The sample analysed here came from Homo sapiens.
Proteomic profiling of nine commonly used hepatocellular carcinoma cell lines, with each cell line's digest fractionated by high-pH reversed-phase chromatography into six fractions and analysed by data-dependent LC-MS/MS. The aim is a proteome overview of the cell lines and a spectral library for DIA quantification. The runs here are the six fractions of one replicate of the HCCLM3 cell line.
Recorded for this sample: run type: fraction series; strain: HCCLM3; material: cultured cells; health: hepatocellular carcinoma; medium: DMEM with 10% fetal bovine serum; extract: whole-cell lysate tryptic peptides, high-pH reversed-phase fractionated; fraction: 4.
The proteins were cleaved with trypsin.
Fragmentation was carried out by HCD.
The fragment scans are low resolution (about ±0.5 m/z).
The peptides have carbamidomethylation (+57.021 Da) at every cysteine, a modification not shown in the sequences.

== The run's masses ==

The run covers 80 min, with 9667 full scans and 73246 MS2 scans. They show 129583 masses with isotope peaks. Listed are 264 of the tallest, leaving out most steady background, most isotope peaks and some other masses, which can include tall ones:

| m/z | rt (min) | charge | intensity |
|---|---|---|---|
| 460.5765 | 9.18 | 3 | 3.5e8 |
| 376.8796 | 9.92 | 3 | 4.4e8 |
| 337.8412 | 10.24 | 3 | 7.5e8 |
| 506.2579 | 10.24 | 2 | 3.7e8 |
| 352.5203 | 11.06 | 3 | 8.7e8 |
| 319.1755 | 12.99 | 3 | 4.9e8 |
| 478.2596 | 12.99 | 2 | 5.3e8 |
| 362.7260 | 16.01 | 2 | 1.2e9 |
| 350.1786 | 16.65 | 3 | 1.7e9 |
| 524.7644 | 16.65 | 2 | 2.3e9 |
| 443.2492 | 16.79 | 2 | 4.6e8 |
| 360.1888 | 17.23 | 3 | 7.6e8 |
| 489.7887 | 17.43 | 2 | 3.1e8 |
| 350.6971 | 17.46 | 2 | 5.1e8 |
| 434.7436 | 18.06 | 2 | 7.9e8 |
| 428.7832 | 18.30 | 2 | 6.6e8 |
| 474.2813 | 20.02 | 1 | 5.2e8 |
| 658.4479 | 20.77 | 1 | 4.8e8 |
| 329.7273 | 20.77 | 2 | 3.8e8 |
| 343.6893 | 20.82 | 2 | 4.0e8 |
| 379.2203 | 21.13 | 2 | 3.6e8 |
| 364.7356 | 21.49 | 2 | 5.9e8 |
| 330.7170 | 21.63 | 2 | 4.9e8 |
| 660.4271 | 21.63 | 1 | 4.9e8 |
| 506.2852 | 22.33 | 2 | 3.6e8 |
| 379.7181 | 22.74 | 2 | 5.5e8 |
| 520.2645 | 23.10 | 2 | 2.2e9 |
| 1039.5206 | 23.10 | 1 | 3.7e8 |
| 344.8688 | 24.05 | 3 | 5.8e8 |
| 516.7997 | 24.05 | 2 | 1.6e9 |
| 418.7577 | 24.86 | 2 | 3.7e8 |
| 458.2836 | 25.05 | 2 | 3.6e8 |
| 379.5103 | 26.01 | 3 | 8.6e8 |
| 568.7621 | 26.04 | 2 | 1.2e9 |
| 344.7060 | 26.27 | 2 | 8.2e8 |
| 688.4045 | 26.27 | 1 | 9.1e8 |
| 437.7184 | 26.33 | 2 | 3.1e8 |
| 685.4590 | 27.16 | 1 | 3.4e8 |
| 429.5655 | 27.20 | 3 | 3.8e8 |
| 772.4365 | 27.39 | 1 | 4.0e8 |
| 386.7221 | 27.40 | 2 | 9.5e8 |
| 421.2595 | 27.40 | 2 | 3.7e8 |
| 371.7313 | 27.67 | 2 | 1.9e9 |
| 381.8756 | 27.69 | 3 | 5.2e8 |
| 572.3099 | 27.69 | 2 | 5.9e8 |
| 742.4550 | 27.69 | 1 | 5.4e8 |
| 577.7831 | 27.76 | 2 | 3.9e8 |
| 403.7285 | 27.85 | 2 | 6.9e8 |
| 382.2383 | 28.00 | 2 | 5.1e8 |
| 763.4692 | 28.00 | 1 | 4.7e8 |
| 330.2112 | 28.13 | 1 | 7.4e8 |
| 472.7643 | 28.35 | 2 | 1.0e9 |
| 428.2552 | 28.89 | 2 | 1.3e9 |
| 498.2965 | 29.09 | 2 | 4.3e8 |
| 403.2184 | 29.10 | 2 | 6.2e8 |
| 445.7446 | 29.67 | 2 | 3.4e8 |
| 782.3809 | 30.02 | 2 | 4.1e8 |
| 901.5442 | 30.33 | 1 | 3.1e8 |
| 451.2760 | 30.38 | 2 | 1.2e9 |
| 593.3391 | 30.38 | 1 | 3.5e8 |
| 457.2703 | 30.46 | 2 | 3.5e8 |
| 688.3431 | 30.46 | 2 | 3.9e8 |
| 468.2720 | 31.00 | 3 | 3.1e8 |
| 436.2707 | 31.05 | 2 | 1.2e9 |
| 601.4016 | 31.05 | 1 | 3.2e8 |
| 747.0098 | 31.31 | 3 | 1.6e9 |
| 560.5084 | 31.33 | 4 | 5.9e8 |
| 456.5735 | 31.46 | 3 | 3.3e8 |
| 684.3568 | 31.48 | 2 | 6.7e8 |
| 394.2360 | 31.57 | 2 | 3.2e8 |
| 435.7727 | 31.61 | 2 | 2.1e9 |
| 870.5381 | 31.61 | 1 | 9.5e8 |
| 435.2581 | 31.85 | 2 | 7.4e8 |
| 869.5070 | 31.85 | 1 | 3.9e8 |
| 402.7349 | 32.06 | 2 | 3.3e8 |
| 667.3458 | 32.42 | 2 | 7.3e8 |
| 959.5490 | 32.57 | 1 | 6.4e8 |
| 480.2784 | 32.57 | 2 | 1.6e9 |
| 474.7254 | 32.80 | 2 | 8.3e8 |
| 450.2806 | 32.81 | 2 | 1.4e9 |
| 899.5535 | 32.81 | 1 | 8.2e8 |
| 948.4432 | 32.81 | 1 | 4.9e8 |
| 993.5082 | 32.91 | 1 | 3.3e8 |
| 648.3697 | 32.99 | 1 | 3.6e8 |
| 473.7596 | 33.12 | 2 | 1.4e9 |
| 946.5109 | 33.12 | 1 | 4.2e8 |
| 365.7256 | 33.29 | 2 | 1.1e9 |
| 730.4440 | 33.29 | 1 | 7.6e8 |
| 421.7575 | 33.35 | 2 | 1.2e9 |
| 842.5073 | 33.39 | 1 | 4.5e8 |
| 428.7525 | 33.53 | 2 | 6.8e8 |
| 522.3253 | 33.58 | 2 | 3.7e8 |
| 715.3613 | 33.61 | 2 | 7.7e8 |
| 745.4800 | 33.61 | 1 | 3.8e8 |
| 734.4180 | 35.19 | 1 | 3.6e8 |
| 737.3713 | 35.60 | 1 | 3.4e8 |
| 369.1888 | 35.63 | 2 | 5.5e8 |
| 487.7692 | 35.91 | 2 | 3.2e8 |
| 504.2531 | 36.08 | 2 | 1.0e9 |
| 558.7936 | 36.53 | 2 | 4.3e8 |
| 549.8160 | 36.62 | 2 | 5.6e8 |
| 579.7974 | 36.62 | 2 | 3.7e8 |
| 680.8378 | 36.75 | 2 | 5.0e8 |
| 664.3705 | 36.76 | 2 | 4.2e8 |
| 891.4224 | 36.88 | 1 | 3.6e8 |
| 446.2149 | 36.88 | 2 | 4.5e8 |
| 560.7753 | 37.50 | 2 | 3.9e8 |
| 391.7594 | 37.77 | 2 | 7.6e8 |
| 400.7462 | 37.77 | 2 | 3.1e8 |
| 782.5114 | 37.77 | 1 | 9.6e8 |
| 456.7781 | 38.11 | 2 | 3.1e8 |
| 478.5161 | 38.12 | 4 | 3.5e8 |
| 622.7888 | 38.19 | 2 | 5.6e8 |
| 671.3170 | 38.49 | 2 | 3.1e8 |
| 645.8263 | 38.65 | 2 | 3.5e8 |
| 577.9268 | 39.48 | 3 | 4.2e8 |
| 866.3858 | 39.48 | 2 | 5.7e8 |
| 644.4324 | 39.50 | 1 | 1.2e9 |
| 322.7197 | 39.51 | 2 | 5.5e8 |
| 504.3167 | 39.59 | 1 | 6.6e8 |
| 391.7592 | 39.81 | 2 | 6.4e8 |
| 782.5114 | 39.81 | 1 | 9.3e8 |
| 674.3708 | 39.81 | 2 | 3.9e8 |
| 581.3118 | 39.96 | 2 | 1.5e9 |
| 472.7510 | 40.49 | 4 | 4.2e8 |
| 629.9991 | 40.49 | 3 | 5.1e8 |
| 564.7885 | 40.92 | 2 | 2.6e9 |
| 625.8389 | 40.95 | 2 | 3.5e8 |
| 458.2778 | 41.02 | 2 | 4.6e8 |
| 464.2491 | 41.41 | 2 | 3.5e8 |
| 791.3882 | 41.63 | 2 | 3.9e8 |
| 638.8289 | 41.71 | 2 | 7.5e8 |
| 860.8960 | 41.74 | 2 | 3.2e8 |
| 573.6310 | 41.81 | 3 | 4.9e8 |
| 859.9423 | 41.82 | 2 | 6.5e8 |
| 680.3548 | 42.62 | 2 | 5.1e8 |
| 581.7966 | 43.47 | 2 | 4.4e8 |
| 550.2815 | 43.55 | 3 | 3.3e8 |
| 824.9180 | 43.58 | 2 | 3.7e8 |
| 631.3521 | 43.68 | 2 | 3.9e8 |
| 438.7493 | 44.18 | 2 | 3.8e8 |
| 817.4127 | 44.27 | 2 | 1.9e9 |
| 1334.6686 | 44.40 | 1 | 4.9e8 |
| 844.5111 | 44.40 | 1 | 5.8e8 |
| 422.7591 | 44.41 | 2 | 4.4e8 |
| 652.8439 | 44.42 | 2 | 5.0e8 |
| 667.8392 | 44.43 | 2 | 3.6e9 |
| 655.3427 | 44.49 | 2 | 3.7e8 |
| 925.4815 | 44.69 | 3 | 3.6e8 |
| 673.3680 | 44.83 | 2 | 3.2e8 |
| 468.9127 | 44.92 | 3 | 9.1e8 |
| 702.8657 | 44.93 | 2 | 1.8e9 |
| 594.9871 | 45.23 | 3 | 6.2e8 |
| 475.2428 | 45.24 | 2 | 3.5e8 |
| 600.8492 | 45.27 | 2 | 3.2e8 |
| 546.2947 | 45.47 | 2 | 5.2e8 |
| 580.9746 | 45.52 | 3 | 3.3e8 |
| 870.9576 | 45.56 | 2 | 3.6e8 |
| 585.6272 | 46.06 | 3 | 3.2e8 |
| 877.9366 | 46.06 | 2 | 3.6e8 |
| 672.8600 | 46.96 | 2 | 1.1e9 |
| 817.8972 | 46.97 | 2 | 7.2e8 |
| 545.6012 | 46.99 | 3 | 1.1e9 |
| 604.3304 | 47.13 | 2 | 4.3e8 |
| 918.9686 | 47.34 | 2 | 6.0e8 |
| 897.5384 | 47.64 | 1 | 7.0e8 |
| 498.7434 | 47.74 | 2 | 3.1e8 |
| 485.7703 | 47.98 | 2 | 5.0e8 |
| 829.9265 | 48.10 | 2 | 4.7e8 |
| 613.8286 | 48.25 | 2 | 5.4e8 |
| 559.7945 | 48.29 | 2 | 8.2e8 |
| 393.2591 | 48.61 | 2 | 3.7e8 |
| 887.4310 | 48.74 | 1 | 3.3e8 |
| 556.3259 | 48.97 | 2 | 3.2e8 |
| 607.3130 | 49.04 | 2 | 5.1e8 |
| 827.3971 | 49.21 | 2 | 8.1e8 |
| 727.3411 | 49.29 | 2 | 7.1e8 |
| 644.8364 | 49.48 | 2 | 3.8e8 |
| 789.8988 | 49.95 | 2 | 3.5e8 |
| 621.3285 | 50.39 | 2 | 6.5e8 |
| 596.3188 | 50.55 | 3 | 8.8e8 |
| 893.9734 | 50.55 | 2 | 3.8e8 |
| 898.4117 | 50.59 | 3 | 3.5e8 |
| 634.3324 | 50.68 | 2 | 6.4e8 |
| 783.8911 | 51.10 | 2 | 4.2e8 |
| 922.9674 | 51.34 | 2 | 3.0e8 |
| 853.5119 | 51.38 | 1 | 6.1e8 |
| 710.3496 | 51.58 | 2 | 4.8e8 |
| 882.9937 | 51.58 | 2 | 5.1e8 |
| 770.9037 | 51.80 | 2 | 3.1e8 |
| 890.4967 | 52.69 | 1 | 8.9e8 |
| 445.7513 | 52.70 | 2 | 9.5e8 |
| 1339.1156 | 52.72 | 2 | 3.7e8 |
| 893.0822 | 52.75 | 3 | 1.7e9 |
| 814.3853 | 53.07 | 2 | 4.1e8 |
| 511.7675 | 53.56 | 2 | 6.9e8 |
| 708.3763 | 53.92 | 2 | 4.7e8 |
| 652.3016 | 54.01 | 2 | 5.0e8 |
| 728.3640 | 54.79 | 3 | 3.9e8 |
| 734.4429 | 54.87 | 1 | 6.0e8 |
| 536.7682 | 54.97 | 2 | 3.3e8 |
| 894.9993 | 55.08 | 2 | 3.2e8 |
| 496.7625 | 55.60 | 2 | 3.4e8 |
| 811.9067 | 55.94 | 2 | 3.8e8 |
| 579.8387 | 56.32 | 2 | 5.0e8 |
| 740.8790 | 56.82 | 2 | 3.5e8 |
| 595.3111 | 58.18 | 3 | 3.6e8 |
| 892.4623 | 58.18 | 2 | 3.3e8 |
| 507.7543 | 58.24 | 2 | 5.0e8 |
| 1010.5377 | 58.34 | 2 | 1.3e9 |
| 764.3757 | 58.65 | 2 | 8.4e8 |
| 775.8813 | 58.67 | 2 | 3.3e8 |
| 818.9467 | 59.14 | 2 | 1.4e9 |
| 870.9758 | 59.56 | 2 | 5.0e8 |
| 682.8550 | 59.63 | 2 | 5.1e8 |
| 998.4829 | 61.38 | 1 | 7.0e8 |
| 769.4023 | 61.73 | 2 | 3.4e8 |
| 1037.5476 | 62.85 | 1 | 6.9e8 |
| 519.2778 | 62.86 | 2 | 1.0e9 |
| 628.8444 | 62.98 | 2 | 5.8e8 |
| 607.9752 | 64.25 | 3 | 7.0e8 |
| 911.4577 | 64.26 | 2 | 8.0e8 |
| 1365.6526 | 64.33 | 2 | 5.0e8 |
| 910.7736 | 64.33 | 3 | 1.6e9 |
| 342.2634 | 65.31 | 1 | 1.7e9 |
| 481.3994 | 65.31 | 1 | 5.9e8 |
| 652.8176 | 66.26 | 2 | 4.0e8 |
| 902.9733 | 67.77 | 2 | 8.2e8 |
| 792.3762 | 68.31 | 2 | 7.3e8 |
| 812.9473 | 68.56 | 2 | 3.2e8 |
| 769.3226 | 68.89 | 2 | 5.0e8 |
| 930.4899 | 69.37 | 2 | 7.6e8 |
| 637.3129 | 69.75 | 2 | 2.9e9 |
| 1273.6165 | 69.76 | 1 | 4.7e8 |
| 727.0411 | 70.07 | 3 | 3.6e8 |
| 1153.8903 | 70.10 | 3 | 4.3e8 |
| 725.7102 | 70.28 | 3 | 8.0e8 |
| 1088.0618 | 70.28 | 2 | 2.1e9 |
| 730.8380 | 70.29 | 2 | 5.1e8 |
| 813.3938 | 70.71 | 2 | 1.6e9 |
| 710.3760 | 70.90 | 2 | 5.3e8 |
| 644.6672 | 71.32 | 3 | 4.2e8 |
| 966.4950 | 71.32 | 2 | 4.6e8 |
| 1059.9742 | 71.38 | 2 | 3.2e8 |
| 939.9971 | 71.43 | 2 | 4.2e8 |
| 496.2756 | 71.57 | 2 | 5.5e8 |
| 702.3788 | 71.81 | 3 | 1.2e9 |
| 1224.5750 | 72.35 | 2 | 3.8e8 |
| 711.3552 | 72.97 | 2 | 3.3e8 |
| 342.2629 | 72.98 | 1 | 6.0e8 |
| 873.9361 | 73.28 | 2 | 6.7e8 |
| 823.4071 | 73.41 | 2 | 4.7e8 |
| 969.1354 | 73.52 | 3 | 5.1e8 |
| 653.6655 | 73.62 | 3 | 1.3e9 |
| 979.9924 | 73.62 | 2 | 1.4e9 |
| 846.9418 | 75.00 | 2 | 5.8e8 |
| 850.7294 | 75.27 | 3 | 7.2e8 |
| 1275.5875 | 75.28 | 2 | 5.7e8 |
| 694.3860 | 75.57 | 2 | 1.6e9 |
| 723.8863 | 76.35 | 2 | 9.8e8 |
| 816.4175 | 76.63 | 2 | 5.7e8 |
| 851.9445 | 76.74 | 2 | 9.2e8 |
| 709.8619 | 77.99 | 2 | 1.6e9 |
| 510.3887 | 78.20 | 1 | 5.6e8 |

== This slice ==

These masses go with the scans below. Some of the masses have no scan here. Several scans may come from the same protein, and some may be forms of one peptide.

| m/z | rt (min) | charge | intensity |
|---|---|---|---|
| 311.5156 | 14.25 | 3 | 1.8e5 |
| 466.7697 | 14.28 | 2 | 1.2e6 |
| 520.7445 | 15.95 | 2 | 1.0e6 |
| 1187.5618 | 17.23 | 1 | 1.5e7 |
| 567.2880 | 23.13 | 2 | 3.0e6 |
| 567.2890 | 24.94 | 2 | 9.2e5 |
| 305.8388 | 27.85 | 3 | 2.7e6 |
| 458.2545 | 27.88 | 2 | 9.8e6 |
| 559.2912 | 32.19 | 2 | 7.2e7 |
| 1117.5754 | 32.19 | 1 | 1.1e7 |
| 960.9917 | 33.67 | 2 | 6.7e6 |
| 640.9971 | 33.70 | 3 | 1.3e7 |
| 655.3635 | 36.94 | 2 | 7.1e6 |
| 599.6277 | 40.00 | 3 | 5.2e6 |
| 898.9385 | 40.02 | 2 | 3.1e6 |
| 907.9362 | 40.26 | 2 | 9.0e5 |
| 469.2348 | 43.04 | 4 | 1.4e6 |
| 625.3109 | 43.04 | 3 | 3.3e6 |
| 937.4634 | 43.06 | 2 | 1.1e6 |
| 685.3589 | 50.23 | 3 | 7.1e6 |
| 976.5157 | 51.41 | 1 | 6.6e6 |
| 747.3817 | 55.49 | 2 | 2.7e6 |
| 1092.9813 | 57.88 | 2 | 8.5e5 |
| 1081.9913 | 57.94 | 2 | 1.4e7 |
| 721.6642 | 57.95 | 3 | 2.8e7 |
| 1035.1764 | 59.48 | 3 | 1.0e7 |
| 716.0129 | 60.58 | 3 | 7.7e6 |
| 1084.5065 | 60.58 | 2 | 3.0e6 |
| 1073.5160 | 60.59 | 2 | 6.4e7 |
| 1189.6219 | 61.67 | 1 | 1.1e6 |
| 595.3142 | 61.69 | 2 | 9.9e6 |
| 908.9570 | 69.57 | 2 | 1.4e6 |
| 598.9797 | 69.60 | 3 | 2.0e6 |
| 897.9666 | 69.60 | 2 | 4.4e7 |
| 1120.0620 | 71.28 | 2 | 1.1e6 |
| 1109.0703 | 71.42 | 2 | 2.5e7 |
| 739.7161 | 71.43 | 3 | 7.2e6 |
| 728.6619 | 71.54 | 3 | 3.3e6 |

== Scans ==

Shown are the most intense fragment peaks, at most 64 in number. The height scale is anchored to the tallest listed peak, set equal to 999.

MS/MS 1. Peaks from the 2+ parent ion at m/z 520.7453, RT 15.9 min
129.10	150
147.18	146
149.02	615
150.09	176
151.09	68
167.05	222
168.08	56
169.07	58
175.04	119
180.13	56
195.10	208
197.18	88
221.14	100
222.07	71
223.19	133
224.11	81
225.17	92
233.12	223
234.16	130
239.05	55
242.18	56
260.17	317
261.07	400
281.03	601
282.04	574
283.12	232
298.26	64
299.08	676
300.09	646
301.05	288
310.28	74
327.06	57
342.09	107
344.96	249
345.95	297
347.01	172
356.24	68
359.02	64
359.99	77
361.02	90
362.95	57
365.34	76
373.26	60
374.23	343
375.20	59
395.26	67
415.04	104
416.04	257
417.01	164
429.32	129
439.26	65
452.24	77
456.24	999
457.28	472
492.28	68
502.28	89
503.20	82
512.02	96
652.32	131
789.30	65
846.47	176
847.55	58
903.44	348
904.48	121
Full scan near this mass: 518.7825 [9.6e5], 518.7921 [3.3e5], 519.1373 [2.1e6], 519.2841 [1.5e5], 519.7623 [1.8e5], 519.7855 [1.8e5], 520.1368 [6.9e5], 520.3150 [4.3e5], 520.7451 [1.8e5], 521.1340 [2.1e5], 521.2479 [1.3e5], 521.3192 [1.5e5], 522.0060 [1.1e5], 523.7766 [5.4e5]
Leading candidate: HGGHCGFLR
Confidence: fairly high
Protein: Protein ABHD15 (ABHD15, Q6UXT9)
Marked peaks: 175.04 = y1 | 492.28 = y4 | 652.32 = y5 | 789.30 = y6 | 395.26 = y6²⁺ | 846.47 = y7 | 903.44 = y8 | 452.24 = y8²⁺ | 195.10 = b2 | 167.05 = a2 | 512.02 = precursor-H2O²⁺ | 847.55 = y7 13C | 904.48 = y8 13C

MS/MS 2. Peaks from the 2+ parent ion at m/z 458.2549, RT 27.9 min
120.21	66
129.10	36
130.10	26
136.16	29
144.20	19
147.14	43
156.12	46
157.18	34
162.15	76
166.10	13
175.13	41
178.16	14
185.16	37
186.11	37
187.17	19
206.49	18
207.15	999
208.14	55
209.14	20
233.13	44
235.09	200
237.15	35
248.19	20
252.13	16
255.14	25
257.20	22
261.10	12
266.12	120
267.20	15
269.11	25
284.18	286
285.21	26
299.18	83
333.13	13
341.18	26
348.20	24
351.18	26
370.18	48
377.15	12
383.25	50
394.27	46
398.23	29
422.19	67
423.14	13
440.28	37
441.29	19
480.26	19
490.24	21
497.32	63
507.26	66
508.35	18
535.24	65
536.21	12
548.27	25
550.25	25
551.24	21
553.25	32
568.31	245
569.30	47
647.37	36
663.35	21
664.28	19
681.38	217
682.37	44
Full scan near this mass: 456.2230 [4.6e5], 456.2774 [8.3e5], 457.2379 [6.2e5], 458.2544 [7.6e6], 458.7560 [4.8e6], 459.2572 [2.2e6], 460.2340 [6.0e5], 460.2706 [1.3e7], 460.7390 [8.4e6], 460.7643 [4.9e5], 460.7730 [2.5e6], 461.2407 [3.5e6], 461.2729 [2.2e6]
Leading candidate: SFLANVHK
Confidence: fairly high
Protein: N-acetylgalactosamine kinase (GALK2, Q01415)
Marked peaks: 147.14 = y1 | 284.18 = y2 | 383.25 = y3 | 497.32 = y4 | 568.31 = y5 | 681.38 = y6 | 235.09 = b2 | 348.20 = b3 | 129.10 = y1-H2O | 266.12 = y2-H2O | 207.15 = a2 | 120.21 = F immonium | 569.30 = y5 13C | 682.37 = y6 13C

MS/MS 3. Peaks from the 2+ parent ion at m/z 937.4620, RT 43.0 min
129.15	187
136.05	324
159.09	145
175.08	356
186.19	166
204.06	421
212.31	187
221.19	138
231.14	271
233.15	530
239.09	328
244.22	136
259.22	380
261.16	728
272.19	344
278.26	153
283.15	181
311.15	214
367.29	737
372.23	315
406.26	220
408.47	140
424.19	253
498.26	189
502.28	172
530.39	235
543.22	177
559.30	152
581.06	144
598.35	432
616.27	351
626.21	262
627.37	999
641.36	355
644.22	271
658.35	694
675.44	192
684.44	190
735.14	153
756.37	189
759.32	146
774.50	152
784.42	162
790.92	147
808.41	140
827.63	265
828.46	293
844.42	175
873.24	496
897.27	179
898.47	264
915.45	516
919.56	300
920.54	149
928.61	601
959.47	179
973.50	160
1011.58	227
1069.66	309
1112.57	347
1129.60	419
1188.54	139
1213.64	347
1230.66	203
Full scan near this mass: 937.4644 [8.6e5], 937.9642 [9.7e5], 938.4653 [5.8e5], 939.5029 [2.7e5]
Leading candidate: EEFTHTTLAADVMRPR
Confidence: high
Protein: H(+)/Cl(-) exchange transporter 3 (CLCN3, P51790)
Marked peaks: 175.08 = y1 | 272.19 = y2 | 559.30 = y4 | 658.35 = y5 | 844.42 = y7 | 915.45 = y8 | 1129.60 = y10 | 1230.66 = y11 | 684.44 = y12²⁺ | 735.14 = y13²⁺ | 808.41 = y14²⁺ | 873.24 = y15²⁺ | 259.22 = b2 | 406.26 = b3 | 644.22 = b5 | 959.47 = b8 | 641.36 = y5-NH3 | 756.37 = y6-NH3 | 898.47 = y8-NH3 | 675.44 = y12-H2O²⁺ | 626.21 = b5-H2O | 828.46 = b7-H2O | 231.14 = a2 | 1188.54 = a11 | 616.27 = a5 or y11²⁺ | 928.61 = precursor-H2O²⁺

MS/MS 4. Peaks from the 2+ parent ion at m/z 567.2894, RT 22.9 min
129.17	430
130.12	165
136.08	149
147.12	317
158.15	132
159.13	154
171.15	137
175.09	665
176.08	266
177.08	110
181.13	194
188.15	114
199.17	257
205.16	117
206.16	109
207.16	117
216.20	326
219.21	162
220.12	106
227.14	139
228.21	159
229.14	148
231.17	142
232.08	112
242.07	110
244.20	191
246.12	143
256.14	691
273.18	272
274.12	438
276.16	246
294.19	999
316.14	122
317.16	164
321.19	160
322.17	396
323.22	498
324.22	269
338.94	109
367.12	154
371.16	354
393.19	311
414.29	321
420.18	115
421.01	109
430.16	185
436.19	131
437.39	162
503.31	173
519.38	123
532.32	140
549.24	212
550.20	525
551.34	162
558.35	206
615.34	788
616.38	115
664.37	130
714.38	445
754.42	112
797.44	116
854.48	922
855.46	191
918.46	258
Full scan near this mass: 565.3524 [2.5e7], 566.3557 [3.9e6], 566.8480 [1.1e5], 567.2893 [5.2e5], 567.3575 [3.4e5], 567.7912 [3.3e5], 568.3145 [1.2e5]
Leading candidate: SQGM[Oxidation]VGQLAAR
Confidence: high
Protein: RuvB-like 2 (RUVBL2, Q9Y230)
Marked peaks: 175.09 = y1 | 246.12 = y2 | 317.16 = y3 | 430.16 = y4 | 558.35 = y5 | 615.34 = y6 | 714.38 = y7 | 918.46 = y9 | 216.20 = b2 | 273.18 = b3 | 420.18 = b4 | 228.21 = y2-H2O | 256.14 = b3-NH3 | 188.15 = a2 | 616.38 = y6 13C

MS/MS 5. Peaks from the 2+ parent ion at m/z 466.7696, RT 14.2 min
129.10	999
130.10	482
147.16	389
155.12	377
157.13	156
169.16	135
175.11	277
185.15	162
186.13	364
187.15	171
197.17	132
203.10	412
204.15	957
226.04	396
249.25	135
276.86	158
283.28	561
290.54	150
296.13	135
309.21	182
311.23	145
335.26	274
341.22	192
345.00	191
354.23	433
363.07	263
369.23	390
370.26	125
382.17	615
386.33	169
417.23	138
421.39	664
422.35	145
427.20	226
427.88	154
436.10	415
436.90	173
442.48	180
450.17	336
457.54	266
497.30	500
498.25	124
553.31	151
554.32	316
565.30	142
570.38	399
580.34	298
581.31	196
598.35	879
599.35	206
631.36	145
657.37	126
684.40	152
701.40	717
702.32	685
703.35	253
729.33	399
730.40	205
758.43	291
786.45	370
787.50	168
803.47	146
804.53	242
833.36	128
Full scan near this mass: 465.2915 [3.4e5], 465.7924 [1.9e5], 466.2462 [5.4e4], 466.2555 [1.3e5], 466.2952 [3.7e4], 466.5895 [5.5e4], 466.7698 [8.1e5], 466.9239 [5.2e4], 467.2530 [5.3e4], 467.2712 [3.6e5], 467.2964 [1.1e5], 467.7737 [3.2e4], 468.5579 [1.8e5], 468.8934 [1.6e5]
Leading candidate: RVIQTMGK
Confidence: high
Protein: Sodium-dependent phosphate transporter 1 (SLC20A1, Q8WUM9) (or a close relative)
Marked peaks: 147.16 = y1 | 204.15 = y2 | 335.26 = y3 | 436.10 = y4 | 369.23 = b3 | 497.30 = b4 | 598.35 = b5 | 729.33 = b6 | 786.45 = b7 | 186.13 = y2-H2O | 580.34 = b5-H2O | 129.10 = a1 | 341.22 = a3 | 758.43 = y7-H2O or a7 | 370.26 = b3 13C | 498.25 = b4 13C | 599.35 = b5 13C | 730.40 = b6 13C | 787.50 = b7 13C

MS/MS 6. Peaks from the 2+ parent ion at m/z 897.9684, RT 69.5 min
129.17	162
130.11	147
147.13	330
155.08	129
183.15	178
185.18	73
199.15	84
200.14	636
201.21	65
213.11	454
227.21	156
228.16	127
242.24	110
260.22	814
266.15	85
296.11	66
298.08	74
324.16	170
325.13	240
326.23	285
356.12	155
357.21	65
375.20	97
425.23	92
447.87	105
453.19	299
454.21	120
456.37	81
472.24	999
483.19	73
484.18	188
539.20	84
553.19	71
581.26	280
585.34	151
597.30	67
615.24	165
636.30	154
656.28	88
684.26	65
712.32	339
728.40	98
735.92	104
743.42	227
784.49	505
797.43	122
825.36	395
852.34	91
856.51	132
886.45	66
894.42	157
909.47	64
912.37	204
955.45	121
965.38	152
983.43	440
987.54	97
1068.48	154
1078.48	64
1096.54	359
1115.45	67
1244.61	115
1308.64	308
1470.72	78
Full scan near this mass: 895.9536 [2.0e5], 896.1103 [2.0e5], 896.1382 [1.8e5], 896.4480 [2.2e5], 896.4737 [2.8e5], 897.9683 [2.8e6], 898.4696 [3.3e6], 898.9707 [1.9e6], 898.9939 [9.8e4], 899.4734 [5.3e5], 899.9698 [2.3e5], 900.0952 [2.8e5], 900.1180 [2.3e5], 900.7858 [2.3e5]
Leading candidate: NLPPEEQMISALPDIK
Confidence: high
Protein: Protein phosphatase 1G (PPM1G, O15355)
Marked peaks: 147.13 = y1 | 260.22 = y2 | 375.20 = y3 | 472.24 = y4 | 585.34 = y5 | 656.28 = y6 | 743.42 = y7 | 856.51 = y8 | 987.54 = y9 | 1244.61 = y11 | 1470.72 = y13 | 735.92 = y13²⁺ | 784.49 = y14²⁺ | 228.16 = b2 | 325.13 = b3 | 129.17 = y1-H2O | 242.24 = y2-H2O | 200.14 = a2

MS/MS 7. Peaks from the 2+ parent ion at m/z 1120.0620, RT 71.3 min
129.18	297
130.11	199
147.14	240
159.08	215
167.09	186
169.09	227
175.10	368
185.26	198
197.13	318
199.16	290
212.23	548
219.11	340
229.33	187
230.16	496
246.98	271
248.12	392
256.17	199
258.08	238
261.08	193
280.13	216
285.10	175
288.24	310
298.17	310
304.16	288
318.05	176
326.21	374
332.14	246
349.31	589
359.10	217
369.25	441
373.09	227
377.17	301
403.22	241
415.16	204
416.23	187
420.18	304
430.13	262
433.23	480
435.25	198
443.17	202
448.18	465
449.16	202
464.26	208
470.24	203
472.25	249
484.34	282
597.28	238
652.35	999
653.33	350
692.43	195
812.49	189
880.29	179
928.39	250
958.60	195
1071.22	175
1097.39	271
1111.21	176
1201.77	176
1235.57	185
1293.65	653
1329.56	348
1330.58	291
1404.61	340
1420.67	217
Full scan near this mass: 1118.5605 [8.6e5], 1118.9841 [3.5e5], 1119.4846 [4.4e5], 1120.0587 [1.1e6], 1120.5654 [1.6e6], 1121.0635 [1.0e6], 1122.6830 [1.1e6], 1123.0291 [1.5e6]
Leading candidate: unassigned

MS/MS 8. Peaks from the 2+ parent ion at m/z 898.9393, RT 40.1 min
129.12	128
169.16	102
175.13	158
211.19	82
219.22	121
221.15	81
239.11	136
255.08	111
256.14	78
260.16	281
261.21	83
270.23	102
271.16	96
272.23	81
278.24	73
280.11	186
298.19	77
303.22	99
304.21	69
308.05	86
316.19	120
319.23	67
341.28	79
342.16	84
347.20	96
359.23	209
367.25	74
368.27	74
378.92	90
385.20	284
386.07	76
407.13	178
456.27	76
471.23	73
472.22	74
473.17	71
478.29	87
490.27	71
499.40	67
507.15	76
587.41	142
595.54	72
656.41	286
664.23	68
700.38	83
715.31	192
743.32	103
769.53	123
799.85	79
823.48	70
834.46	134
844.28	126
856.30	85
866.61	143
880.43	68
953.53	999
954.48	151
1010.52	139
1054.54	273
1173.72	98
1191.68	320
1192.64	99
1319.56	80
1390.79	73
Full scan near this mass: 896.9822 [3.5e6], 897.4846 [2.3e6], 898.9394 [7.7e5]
Leading candidate: VCFAQHTPSLPAESPR
Confidence: high
Protein: H(+)/Cl(-) exchange transporter 3 (CLCN3, P51790)
Marked peaks: 175.13 = y1 | 272.23 = y2 | 359.23 = y3 | 656.41 = y6 | 953.53 = y9 | 1054.54 = y10 | 1191.68 = y11 | 1319.56 = y12 | 1390.79 = y13 | 260.16 = b2 | 407.13 = b3 | 478.29 = b4 | 743.32 = b6 | 844.28 = b7 | 255.08 = y2-NH3 | 341.28 = y3-H2O | 342.16 = y3-NH3 | 1173.72 = y11-H2O | 587.41 = y11-H2O²⁺ | 1010.52 = b9-H2O | 715.31 = a6 | 769.53 = y7 or y14²⁺ | 954.48 = y9 13C | 1192.64 = y11 13C

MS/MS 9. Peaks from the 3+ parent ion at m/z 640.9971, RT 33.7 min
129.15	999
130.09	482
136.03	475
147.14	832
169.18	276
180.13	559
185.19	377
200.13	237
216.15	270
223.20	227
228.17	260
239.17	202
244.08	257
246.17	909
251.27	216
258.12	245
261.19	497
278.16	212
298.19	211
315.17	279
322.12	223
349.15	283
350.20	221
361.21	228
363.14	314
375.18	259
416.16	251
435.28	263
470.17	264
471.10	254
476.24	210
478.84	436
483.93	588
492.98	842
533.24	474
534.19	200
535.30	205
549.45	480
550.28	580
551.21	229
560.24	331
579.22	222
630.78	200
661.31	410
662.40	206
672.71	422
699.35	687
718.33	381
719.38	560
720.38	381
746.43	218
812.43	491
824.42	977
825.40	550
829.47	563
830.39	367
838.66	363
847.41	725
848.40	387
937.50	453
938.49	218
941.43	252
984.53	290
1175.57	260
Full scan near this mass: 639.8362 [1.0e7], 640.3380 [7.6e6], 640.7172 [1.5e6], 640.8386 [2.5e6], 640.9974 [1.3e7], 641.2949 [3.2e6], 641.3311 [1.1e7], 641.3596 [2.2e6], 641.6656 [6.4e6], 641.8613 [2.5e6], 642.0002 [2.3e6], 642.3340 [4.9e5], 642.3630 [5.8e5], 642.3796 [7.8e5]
Leading candidate: KGSYNPVTHIYTAQDVK
Confidence: high
Protein: Beta-hexosaminidase subunit alpha (HEXA, P06865)
Marked peaks: 147.14 = y1 | 246.17 = y2 | 361.21 = y3 | 560.24 = y5 | 661.31 = y6 | 824.42 = y7 | 937.50 = y8 | 1175.57 = y10 | 550.28 = b5 | 746.43 = b7 | 847.41 = b8 | 984.53 = b9 | 492.98 = b9²⁺ | 549.45 = b10²⁺ | 630.78 = b11²⁺ | 838.66 = b15²⁺ | 129.15 = y1-H2O | 228.17 = y2-H2O | 169.18 = b2-NH3 | 533.24 = b5-NH3 | 483.93 = b9-H2O²⁺ | 136.03 = Y immonium | 534.19 = b5-NH3 13C | 551.21 = b5 13C | 662.40 = y6 13C | 825.40 = y7 13C | 848.40 = b8 13C | 938.49 = y8 13C

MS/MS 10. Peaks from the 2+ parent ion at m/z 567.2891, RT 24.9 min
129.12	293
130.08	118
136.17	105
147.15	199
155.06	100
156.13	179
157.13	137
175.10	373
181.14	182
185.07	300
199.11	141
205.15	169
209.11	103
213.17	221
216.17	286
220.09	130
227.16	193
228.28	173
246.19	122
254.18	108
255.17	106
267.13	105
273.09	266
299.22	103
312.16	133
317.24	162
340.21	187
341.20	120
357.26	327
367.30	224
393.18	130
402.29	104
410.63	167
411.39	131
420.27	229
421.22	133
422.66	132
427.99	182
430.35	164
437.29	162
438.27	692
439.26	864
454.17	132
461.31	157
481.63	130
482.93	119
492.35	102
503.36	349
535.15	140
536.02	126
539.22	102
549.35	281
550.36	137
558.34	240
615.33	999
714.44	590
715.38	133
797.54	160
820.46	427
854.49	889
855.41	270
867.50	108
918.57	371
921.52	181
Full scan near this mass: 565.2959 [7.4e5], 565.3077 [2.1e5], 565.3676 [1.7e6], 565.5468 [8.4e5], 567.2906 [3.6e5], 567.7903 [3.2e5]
The same precursor as scan 4, but 2 min later. Recurring here: scan 4's b4, y1, y2, y3, y4, y6, y7 and y9.
Leading candidate: SQGM[Oxidation]VGQLAAR
Confidence: high
Protein: RuvB-like 2 (RUVBL2, Q9Y230)
Marked peaks: 175.10 = y1 | 246.19 = y2 | 317.24 = y3 | 430.35 = y4 | 615.33 = y6 | 714.44 = y7 | 918.57 = y9 | 216.17 = b2 | 273.09 = b3 | 420.27 = b4 | 299.22 = y3-H2O | 199.11 = b2-NH3 | 715.38 = y7 13C

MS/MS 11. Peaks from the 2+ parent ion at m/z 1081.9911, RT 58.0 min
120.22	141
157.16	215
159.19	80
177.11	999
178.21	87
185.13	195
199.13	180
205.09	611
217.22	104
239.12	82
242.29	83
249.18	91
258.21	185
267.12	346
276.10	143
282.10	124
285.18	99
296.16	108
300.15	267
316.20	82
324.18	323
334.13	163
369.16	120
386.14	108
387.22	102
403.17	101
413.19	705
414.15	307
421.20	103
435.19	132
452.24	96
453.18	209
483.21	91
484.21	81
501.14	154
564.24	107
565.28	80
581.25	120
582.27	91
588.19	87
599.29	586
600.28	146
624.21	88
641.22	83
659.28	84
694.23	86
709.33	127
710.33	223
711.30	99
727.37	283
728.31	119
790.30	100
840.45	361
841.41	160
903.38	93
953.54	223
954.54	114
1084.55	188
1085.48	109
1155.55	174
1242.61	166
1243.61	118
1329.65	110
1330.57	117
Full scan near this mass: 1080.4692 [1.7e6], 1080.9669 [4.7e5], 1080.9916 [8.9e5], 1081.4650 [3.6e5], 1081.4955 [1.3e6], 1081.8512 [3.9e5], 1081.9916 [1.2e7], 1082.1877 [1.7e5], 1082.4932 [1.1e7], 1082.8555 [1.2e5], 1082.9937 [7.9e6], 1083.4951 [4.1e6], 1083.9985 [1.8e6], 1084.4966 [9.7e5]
Leading candidate: GFESPSDNSSAMLLQWHEK
Confidence: high
Protein: Actin-related protein 2/3 complex subunit 5 (ARPC5, O15511)
Marked peaks: 276.10 = y2 | 413.19 = y3 | 599.29 = y4 | 727.37 = y5 | 840.45 = y6 | 953.54 = y7 | 1084.55 = y8 | 1155.55 = y9 | 1242.61 = y10 | 1329.65 = y11 | 205.09 = b2 | 334.13 = b3 | 421.20 = b4 | 581.25 = y4-H2O | 709.33 = y5-H2O | 710.33 = y5-NH3 | 316.20 = b3-H2O | 403.17 = b4-H2O | 903.38 = b9-H2O | 177.11 = a2 | 120.22 = F immonium | 159.19 = W immonium | 600.28 = y4 13C | 711.30 = y5-NH3 13C | 728.31 = y5 13C | 841.41 = y6 13C | 954.54 = y7 13C | 1085.48 = y8 13C | 1243.61 = y10 13C

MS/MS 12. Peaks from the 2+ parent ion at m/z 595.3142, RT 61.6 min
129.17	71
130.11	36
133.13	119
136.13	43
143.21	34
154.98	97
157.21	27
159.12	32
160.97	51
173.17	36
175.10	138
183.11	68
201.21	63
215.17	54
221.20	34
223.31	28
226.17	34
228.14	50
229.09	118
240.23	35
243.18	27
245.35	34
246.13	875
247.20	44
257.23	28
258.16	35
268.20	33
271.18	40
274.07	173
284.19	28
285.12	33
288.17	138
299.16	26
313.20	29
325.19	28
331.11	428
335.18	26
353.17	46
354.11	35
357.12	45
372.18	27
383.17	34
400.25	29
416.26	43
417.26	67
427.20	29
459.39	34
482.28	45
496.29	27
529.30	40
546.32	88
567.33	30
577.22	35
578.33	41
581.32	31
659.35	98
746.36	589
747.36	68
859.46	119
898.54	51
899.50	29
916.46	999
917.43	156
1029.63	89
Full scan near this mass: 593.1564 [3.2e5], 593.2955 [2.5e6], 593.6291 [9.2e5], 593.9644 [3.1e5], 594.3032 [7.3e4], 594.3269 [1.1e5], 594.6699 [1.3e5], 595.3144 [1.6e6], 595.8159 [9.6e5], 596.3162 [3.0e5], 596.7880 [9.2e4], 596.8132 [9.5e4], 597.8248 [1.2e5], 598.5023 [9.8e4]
Leading candidate: CLGISLEELR
Confidence: high
Protein: N-acetylgalactosamine kinase (GALK2, Q01415)
Marked peaks: 175.10 = y1 | 288.17 = y2 | 417.26 = y3 | 546.32 = y4 | 659.35 = y5 | 746.36 = y6 | 859.46 = y7 | 916.46 = y8 | 1029.63 = y9 | 274.07 = b2 | 331.11 = b3 | 271.18 = y2-NH3 | 400.25 = y3-NH3 | 529.30 = y4-NH3 | 898.54 = y8-H2O | 313.20 = b3-H2O | 133.13 = a1 | 246.13 = a2 | 416.26 = a4 | 747.36 = y6 13C | 917.43 = y8 13C

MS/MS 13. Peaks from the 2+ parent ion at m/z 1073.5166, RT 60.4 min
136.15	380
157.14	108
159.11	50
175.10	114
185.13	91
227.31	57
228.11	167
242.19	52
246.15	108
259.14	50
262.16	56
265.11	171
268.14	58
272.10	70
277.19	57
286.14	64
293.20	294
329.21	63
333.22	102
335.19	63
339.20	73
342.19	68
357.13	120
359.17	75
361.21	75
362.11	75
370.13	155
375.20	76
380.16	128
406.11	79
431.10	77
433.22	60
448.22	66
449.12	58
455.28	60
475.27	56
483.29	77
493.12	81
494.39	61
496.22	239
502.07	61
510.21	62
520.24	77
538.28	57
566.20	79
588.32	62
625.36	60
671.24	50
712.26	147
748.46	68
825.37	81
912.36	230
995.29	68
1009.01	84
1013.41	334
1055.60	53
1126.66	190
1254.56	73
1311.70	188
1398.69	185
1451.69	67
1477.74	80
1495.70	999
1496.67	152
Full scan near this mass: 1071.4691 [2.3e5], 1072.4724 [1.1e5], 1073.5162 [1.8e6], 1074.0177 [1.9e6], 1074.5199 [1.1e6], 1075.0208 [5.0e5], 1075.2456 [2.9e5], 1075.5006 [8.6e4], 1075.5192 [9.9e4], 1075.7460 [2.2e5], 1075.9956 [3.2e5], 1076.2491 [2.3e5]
Leading candidate: YESSALPSGQLTSLSEYASR
Confidence: high
Protein: Heat shock protein 75 kDa, mitochondrial (TRAP1, Q12931)
Marked peaks: 175.10 = y1 | 262.16 = y2 | 333.22 = y3 | 496.22 = y4 | 625.36 = y5 | 712.26 = y6 | 825.37 = y7 | 912.36 = y8 | 1013.41 = y9 | 1126.66 = y10 | 1254.56 = y11 | 1311.70 = y12 | 1398.69 = y13 | 1495.70 = y14 | 293.20 = b2 | 380.16 = b3 | 538.28 = b5 | 157.14 = y1-H2O | 1477.74 = y14-H2O | 362.11 = b3-H2O | 520.24 = b5-H2O | 265.11 = a2 | 510.21 = a5 | 1496.67 = y14 13C

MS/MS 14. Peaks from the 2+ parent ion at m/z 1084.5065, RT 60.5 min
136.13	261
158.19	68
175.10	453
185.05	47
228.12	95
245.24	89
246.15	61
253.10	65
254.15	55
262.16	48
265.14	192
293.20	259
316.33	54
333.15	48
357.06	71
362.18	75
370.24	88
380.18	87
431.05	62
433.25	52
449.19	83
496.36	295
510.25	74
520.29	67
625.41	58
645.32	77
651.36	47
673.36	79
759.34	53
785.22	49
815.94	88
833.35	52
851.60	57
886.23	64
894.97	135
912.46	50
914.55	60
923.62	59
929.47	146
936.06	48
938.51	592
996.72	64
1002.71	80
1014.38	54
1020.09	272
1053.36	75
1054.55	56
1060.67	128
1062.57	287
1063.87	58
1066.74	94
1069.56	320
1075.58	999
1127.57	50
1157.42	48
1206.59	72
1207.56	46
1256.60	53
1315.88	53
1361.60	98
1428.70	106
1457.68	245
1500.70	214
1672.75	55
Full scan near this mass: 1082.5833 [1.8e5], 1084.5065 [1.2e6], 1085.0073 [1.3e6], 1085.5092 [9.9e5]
Leading candidate: none found

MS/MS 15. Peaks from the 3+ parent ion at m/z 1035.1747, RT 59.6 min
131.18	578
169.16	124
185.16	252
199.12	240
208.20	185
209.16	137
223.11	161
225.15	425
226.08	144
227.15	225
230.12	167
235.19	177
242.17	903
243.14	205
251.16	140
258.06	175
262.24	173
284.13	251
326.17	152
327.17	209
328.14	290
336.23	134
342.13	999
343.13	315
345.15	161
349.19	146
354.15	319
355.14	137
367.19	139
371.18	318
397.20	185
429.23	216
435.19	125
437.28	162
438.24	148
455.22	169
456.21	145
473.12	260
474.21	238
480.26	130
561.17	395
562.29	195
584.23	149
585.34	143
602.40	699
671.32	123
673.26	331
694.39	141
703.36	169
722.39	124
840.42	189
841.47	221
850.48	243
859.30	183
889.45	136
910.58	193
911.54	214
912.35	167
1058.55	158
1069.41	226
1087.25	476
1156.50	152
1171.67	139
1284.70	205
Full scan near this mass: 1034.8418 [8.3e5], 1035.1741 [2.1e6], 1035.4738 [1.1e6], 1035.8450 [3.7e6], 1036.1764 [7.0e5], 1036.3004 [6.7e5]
Leading candidate: LQESPEDMPAGQTPHTVILFAHNDLVDK with an M+1 precursor
Confidence: fairly high
Protein: DNA replication licensing factor MCM4 (MCM4, P33991)
Marked peaks: 262.24 = y2 | 703.36 = y6 | 840.42 = y7 | 911.54 = y8 | 1058.55 = y9 | 1171.67 = y10 | 1284.70 = y11 | 910.58 = y16²⁺ | 1087.25 = y20²⁺ | 242.17 = b2 | 371.18 = b3 | 225.15 = b2-NH3 | 354.15 = b3-NH3

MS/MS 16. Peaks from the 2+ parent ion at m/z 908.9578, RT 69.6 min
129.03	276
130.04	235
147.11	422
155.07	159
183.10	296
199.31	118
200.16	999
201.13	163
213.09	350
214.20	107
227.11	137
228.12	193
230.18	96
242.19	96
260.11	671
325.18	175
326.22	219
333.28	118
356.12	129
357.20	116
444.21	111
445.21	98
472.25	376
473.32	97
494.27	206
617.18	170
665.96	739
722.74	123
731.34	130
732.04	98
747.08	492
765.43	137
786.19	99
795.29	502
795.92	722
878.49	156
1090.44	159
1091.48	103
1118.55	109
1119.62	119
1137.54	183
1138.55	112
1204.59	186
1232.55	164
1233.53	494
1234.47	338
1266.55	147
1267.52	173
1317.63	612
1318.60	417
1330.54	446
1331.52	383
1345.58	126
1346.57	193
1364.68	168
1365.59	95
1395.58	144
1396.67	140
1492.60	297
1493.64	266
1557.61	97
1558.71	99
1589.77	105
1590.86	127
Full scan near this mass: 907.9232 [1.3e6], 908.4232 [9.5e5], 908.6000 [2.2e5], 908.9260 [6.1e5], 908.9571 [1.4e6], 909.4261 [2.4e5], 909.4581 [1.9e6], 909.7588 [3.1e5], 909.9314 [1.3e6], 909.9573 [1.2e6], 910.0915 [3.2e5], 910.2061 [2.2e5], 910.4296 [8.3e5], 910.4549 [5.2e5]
Leading candidate: unidentified

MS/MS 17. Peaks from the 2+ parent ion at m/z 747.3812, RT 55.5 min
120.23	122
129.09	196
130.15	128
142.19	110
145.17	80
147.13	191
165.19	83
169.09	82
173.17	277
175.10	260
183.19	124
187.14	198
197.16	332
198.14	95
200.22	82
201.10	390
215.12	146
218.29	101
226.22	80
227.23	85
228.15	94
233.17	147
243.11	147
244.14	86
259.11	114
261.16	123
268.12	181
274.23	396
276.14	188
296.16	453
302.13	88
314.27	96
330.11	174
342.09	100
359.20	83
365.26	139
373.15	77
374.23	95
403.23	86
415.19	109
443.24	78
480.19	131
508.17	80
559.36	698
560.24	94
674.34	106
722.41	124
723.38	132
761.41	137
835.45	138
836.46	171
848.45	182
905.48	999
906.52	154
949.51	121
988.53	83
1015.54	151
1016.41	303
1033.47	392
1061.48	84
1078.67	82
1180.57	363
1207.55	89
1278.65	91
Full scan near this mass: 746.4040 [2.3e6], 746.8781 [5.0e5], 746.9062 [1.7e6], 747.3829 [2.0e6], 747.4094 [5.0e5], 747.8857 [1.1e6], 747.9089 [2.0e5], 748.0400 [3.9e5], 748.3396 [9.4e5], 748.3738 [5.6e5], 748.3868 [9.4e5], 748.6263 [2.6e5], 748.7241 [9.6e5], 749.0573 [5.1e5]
Leading candidate: LSLFQGSSDGVEVR
Confidence: high
Protein: Translation initiation factor eIF2B subunit epsilon (EIF2B5, Q13144)
Marked peaks: 175.10 = y1 | 274.23 = y2 | 403.23 = y3 | 559.36 = y5 | 674.34 = y6 | 761.41 = y7 | 848.45 = y8 | 905.48 = y9 | 1033.47 = y10 | 1180.57 = y11 | 201.10 = b2 | 314.27 = b3 | 1015.54 = y10-H2O | 508.17 = y10-H2O²⁺ | 183.19 = b2-H2O | 296.16 = b3-H2O | 443.24 = b4-H2O | 173.17 = a2 | 120.23 = F immonium | 560.24 = y5 13C | 906.52 = y9 13C

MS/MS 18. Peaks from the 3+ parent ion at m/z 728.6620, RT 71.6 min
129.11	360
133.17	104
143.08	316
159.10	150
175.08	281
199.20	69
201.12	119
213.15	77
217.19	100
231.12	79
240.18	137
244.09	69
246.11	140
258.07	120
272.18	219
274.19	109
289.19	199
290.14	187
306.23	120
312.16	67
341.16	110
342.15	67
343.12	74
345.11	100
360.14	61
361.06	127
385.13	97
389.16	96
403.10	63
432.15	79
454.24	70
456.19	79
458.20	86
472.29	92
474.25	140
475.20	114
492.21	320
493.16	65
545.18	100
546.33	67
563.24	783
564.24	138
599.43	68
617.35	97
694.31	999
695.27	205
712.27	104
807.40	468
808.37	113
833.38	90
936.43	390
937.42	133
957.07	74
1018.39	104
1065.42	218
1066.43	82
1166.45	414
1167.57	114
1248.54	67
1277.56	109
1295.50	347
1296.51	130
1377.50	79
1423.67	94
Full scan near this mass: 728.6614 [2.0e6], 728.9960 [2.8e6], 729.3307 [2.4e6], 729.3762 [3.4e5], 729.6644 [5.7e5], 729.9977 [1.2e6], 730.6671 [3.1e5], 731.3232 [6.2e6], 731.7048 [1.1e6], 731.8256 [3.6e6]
Leading candidate: AAECLSEKETEELMAWMR
Confidence: high
Protein: Heat shock protein 75 kDa, mitochondrial (TRAP1, Q12931)
Marked peaks: 175.08 = y1 | 306.23 = y2 | 492.21 = y3 | 563.24 = y4 | 694.31 = y5 | 807.40 = y6 | 936.43 = y7 | 1065.42 = y8 | 1166.45 = y9 | 1295.50 = y10 | 1423.67 = y11 | 712.27 = y11²⁺ | 957.07 = y15²⁺ | 143.08 = b2 | 272.18 = b3 | 432.15 = b4 | 545.18 = b5 | 1018.39 = b9 | 1248.54 = b11 | 1377.50 = b12 | 289.19 = y2-NH3 | 474.25 = y3-H2O | 1277.56 = y10-H2O | 244.09 = a3 | 159.10 = W immonium | 493.16 = y3 13C | 564.24 = y4 13C | 695.27 = y5 13C | 808.37 = y6 13C | 937.42 = y7 13C | 1066.43 = y8 13C | 1167.57 = y9 13C | 1296.51 = y10 13C

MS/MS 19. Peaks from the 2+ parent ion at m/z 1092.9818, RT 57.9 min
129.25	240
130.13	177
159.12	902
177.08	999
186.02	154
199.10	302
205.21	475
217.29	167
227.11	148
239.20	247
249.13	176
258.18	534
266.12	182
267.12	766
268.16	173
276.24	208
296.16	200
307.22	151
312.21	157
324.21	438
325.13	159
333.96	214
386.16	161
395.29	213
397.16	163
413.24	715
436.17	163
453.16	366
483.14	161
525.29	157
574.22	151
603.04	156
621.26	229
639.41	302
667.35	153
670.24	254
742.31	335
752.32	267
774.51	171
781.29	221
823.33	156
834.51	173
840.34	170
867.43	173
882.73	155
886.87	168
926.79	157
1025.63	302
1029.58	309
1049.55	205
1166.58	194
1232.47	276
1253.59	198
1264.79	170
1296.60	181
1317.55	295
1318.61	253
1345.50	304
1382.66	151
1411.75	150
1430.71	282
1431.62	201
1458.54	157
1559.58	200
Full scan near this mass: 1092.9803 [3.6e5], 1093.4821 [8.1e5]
Leading candidate: unknown

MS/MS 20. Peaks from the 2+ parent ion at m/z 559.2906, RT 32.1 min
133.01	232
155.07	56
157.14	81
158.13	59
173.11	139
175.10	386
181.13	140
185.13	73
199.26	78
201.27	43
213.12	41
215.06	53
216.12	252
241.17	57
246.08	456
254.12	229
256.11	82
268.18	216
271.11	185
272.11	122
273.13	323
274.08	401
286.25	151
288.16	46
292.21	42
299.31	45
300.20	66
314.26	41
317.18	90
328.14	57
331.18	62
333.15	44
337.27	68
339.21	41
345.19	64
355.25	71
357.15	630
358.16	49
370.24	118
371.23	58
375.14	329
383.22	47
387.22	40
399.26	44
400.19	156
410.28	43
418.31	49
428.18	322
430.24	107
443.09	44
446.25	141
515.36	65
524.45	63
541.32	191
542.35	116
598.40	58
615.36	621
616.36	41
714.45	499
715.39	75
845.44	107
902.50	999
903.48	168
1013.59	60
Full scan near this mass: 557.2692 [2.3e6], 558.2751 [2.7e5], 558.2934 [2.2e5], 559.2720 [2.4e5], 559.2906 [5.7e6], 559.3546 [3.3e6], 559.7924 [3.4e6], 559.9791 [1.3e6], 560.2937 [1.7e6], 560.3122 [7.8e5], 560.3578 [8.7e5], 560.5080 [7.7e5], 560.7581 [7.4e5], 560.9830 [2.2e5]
Relative to scan 10, this peptide measures about 16.00 Da lighter. Recurring here: that scan's b2, b3, y1, y2, y3, y4, y6 and y7. Shifted by that mass: scan 10's y9 to 902.50.
Leading candidate: SQGMVGQLAAR
Confidence: high
Protein: RuvB-like 2 (RUVBL2, Q9Y230)
Marked peaks: 175.10 = y1 | 246.08 = y2 | 317.18 = y3 | 430.24 = y4 | 615.36 = y6 | 714.45 = y7 | 845.44 = y8 | 902.50 = y9 | 216.12 = b2 | 273.13 = b3 | 157.14 = y1-H2O | 300.20 = y3-NH3 | 541.32 = y5-NH3 | 598.40 = y6-NH3 | 1013.59 = y10-NH3 | 256.11 = b3-NH3 | 387.22 = b4-NH3 | 616.36 = y6 13C | 715.39 = y7 13C | 903.48 = y9 13C

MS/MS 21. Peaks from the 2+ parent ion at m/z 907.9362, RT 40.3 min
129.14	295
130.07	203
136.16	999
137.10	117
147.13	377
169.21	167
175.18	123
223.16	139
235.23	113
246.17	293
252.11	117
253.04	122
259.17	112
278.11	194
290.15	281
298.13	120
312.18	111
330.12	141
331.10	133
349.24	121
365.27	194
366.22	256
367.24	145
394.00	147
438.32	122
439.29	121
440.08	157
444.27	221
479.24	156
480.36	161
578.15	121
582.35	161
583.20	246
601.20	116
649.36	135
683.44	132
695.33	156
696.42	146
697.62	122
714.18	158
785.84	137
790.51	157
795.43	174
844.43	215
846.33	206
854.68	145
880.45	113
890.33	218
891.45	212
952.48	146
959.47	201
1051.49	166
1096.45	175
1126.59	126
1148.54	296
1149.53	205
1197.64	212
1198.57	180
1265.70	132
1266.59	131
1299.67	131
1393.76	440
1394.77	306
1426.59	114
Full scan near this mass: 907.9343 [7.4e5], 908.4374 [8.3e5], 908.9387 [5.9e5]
Leading candidate: GSYNPVTHIYTAQDVK with a sodium ion in place of a proton (+21.982 Da); the site is not settled
Confidence: fairly high
Protein: Beta-hexosaminidase subunit alpha (HEXA, P06865)
Marked peaks: 147.13 = y1 | 246.17 = y2 | 582.35 = y5 | 683.44 = y6 | 846.33 = y7 | 959.47 = y8 | 480.36 = y8²⁺ | 1096.45 = y9 | 1197.64 = y10 | 1393.76 = y12 | 129.14 = y1-H2O | 365.27 = y3-H2O | 366.22 = y3-NH3 | 290.15 = b3-H2O | 601.20 = b6-NH3 | 952.48 = b9-NH3 | 136.16 = Y immonium | 1198.57 = y10 13C | 1394.77 = y12 13C

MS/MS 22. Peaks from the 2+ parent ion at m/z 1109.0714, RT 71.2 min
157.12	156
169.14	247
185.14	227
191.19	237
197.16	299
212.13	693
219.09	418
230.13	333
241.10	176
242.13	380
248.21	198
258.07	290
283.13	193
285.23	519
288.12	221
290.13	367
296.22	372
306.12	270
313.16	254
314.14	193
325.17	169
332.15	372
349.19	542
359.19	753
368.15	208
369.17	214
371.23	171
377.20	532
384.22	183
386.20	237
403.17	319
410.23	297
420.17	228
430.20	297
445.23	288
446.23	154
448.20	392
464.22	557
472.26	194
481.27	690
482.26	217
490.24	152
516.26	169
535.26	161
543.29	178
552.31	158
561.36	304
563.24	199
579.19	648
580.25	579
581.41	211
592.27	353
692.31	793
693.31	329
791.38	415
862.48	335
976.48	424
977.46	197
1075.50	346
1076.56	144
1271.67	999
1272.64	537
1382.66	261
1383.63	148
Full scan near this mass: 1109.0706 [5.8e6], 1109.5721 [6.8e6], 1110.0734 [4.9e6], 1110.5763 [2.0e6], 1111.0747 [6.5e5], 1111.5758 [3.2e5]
Leading candidate: ASAFALQEQPVVNAVIDDTTK
Confidence: high
Protein: Dihydrolipoyllysine-residue succinyltransferase component of 2-oxoglutarate dehydrogenase complex, mitochondrial (DLST, P36957)
Marked peaks: 248.21 = y2 | 349.19 = y3 | 464.22 = y4 | 579.19 = y5 | 692.31 = y6 | 791.38 = y7 | 862.48 = y8 | 976.48 = y9 | 1075.50 = y10 | 1271.67 = y12 | 230.13 = b3 | 377.20 = b4 | 448.20 = b5 | 561.36 = b6 | 1382.66 = y13-NH3 | 212.13 = b3-H2O | 359.19 = b4-H2O | 430.20 = b5-H2O | 543.29 = b6-H2O | 420.17 = a5 | 693.31 = y6 13C | 977.46 = y9 13C | 1076.56 = y10 13C | 1272.64 = y12 13C | 1383.63 = y13-NH3 13C

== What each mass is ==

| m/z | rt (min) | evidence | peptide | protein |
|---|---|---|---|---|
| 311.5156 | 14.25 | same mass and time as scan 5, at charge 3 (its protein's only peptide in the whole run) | RVIQTMGK | SLC20A1 (or a close relative) (rests on one peptide) |
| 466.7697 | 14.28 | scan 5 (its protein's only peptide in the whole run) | RVIQTMGK | SLC20A1 (or a close relative) (rests on one peptide) |
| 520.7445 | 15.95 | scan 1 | HGGHCGFLR | ABHD15 |
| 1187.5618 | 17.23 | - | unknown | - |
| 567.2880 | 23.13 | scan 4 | SQGM[Oxidation]VGQLAAR | RUVBL2 |
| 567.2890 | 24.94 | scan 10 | SQGM[Oxidation]VGQLAAR | RUVBL2 |
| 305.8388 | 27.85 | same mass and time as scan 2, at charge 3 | SFLANVHK | GALK2 |
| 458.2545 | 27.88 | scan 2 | SFLANVHK | GALK2 |
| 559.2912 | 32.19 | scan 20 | SQGMVGQLAAR | RUVBL2 |
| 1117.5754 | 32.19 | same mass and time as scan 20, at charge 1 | SQGMVGQLAAR | RUVBL2 |
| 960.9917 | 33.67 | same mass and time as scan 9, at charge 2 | KGSYNPVTHIYTAQDVK | HEXA |
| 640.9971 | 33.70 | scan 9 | KGSYNPVTHIYTAQDVK | HEXA |
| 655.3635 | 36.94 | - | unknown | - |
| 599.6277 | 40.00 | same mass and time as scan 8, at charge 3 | VCFAQHTPSLPAESPR | CLCN3 |
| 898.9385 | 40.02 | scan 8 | VCFAQHTPSLPAESPR | CLCN3 |
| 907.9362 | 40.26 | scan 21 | GSYNPVTHIYTAQDVK + a sodium ion in place of a proton (+21.982 Da) (site open) | HEXA |
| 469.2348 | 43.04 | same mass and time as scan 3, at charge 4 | EEFTHTTLAADVMRPR | CLCN3 |
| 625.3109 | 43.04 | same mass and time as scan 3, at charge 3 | EEFTHTTLAADVMRPR | CLCN3 |
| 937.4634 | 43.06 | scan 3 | EEFTHTTLAADVMRPR | CLCN3 |
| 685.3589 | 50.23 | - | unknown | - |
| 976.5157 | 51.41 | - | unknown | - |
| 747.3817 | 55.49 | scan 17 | LSLFQGSSDGVEVR | EIF2B5 |
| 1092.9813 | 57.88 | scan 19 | unknown | - |
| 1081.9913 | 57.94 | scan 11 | GFESPSDNSSAMLLQWHEK | ARPC5 |
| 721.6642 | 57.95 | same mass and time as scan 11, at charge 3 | GFESPSDNSSAMLLQWHEK | ARPC5 |
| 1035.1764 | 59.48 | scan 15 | LQESPEDMPAGQTPHTVILFAHNDLVDK with an M+1 precursor | MCM4 |
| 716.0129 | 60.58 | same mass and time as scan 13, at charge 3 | YESSALPSGQLTSLSEYASR | TRAP1 |
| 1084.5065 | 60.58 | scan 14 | unknown | - |
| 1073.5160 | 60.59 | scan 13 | YESSALPSGQLTSLSEYASR | TRAP1 |
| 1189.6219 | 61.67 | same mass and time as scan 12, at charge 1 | CLGISLEELR | GALK2 |
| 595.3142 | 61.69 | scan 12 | CLGISLEELR | GALK2 |
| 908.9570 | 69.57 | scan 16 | unknown | - |
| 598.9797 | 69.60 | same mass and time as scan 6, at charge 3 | NLPPEEQMISALPDIK | PPM1G |
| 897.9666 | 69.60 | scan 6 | NLPPEEQMISALPDIK | PPM1G |
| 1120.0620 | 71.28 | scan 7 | unknown | - |
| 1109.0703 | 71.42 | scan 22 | ASAFALQEQPVVNAVIDDTTK | DLST |
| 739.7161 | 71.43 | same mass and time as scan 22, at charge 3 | ASAFALQEQPVVNAVIDDTTK | DLST |
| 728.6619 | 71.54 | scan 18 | AAECLSEKETEELMAWMR | TRAP1 |

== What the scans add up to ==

- Scans 2 and 12: 2 peptides of N-acetylgalactosamine kinase (GALK2, Q01415). These scans cover residues 303-312 and 419-426 of its 458 residues.
- Scans 3 and 8: 2 peptides of H(+)/Cl(-) exchange transporter 3 (CLCN3, P51790). These scans cover residues 646-661 and 732-747 of its 818 residues.
- Scans 9 and 21: 2 peptides of Beta-hexosaminidase subunit alpha (HEXA, P06865). These scans cover residues 224-240 of its 529 residues.
- Scans 13 and 18: 2 peptides of Heat shock protein 75 kDa, mitochondrial (TRAP1, Q12931). These scans cover residues 470-489 and 570-587 of its 704 residues.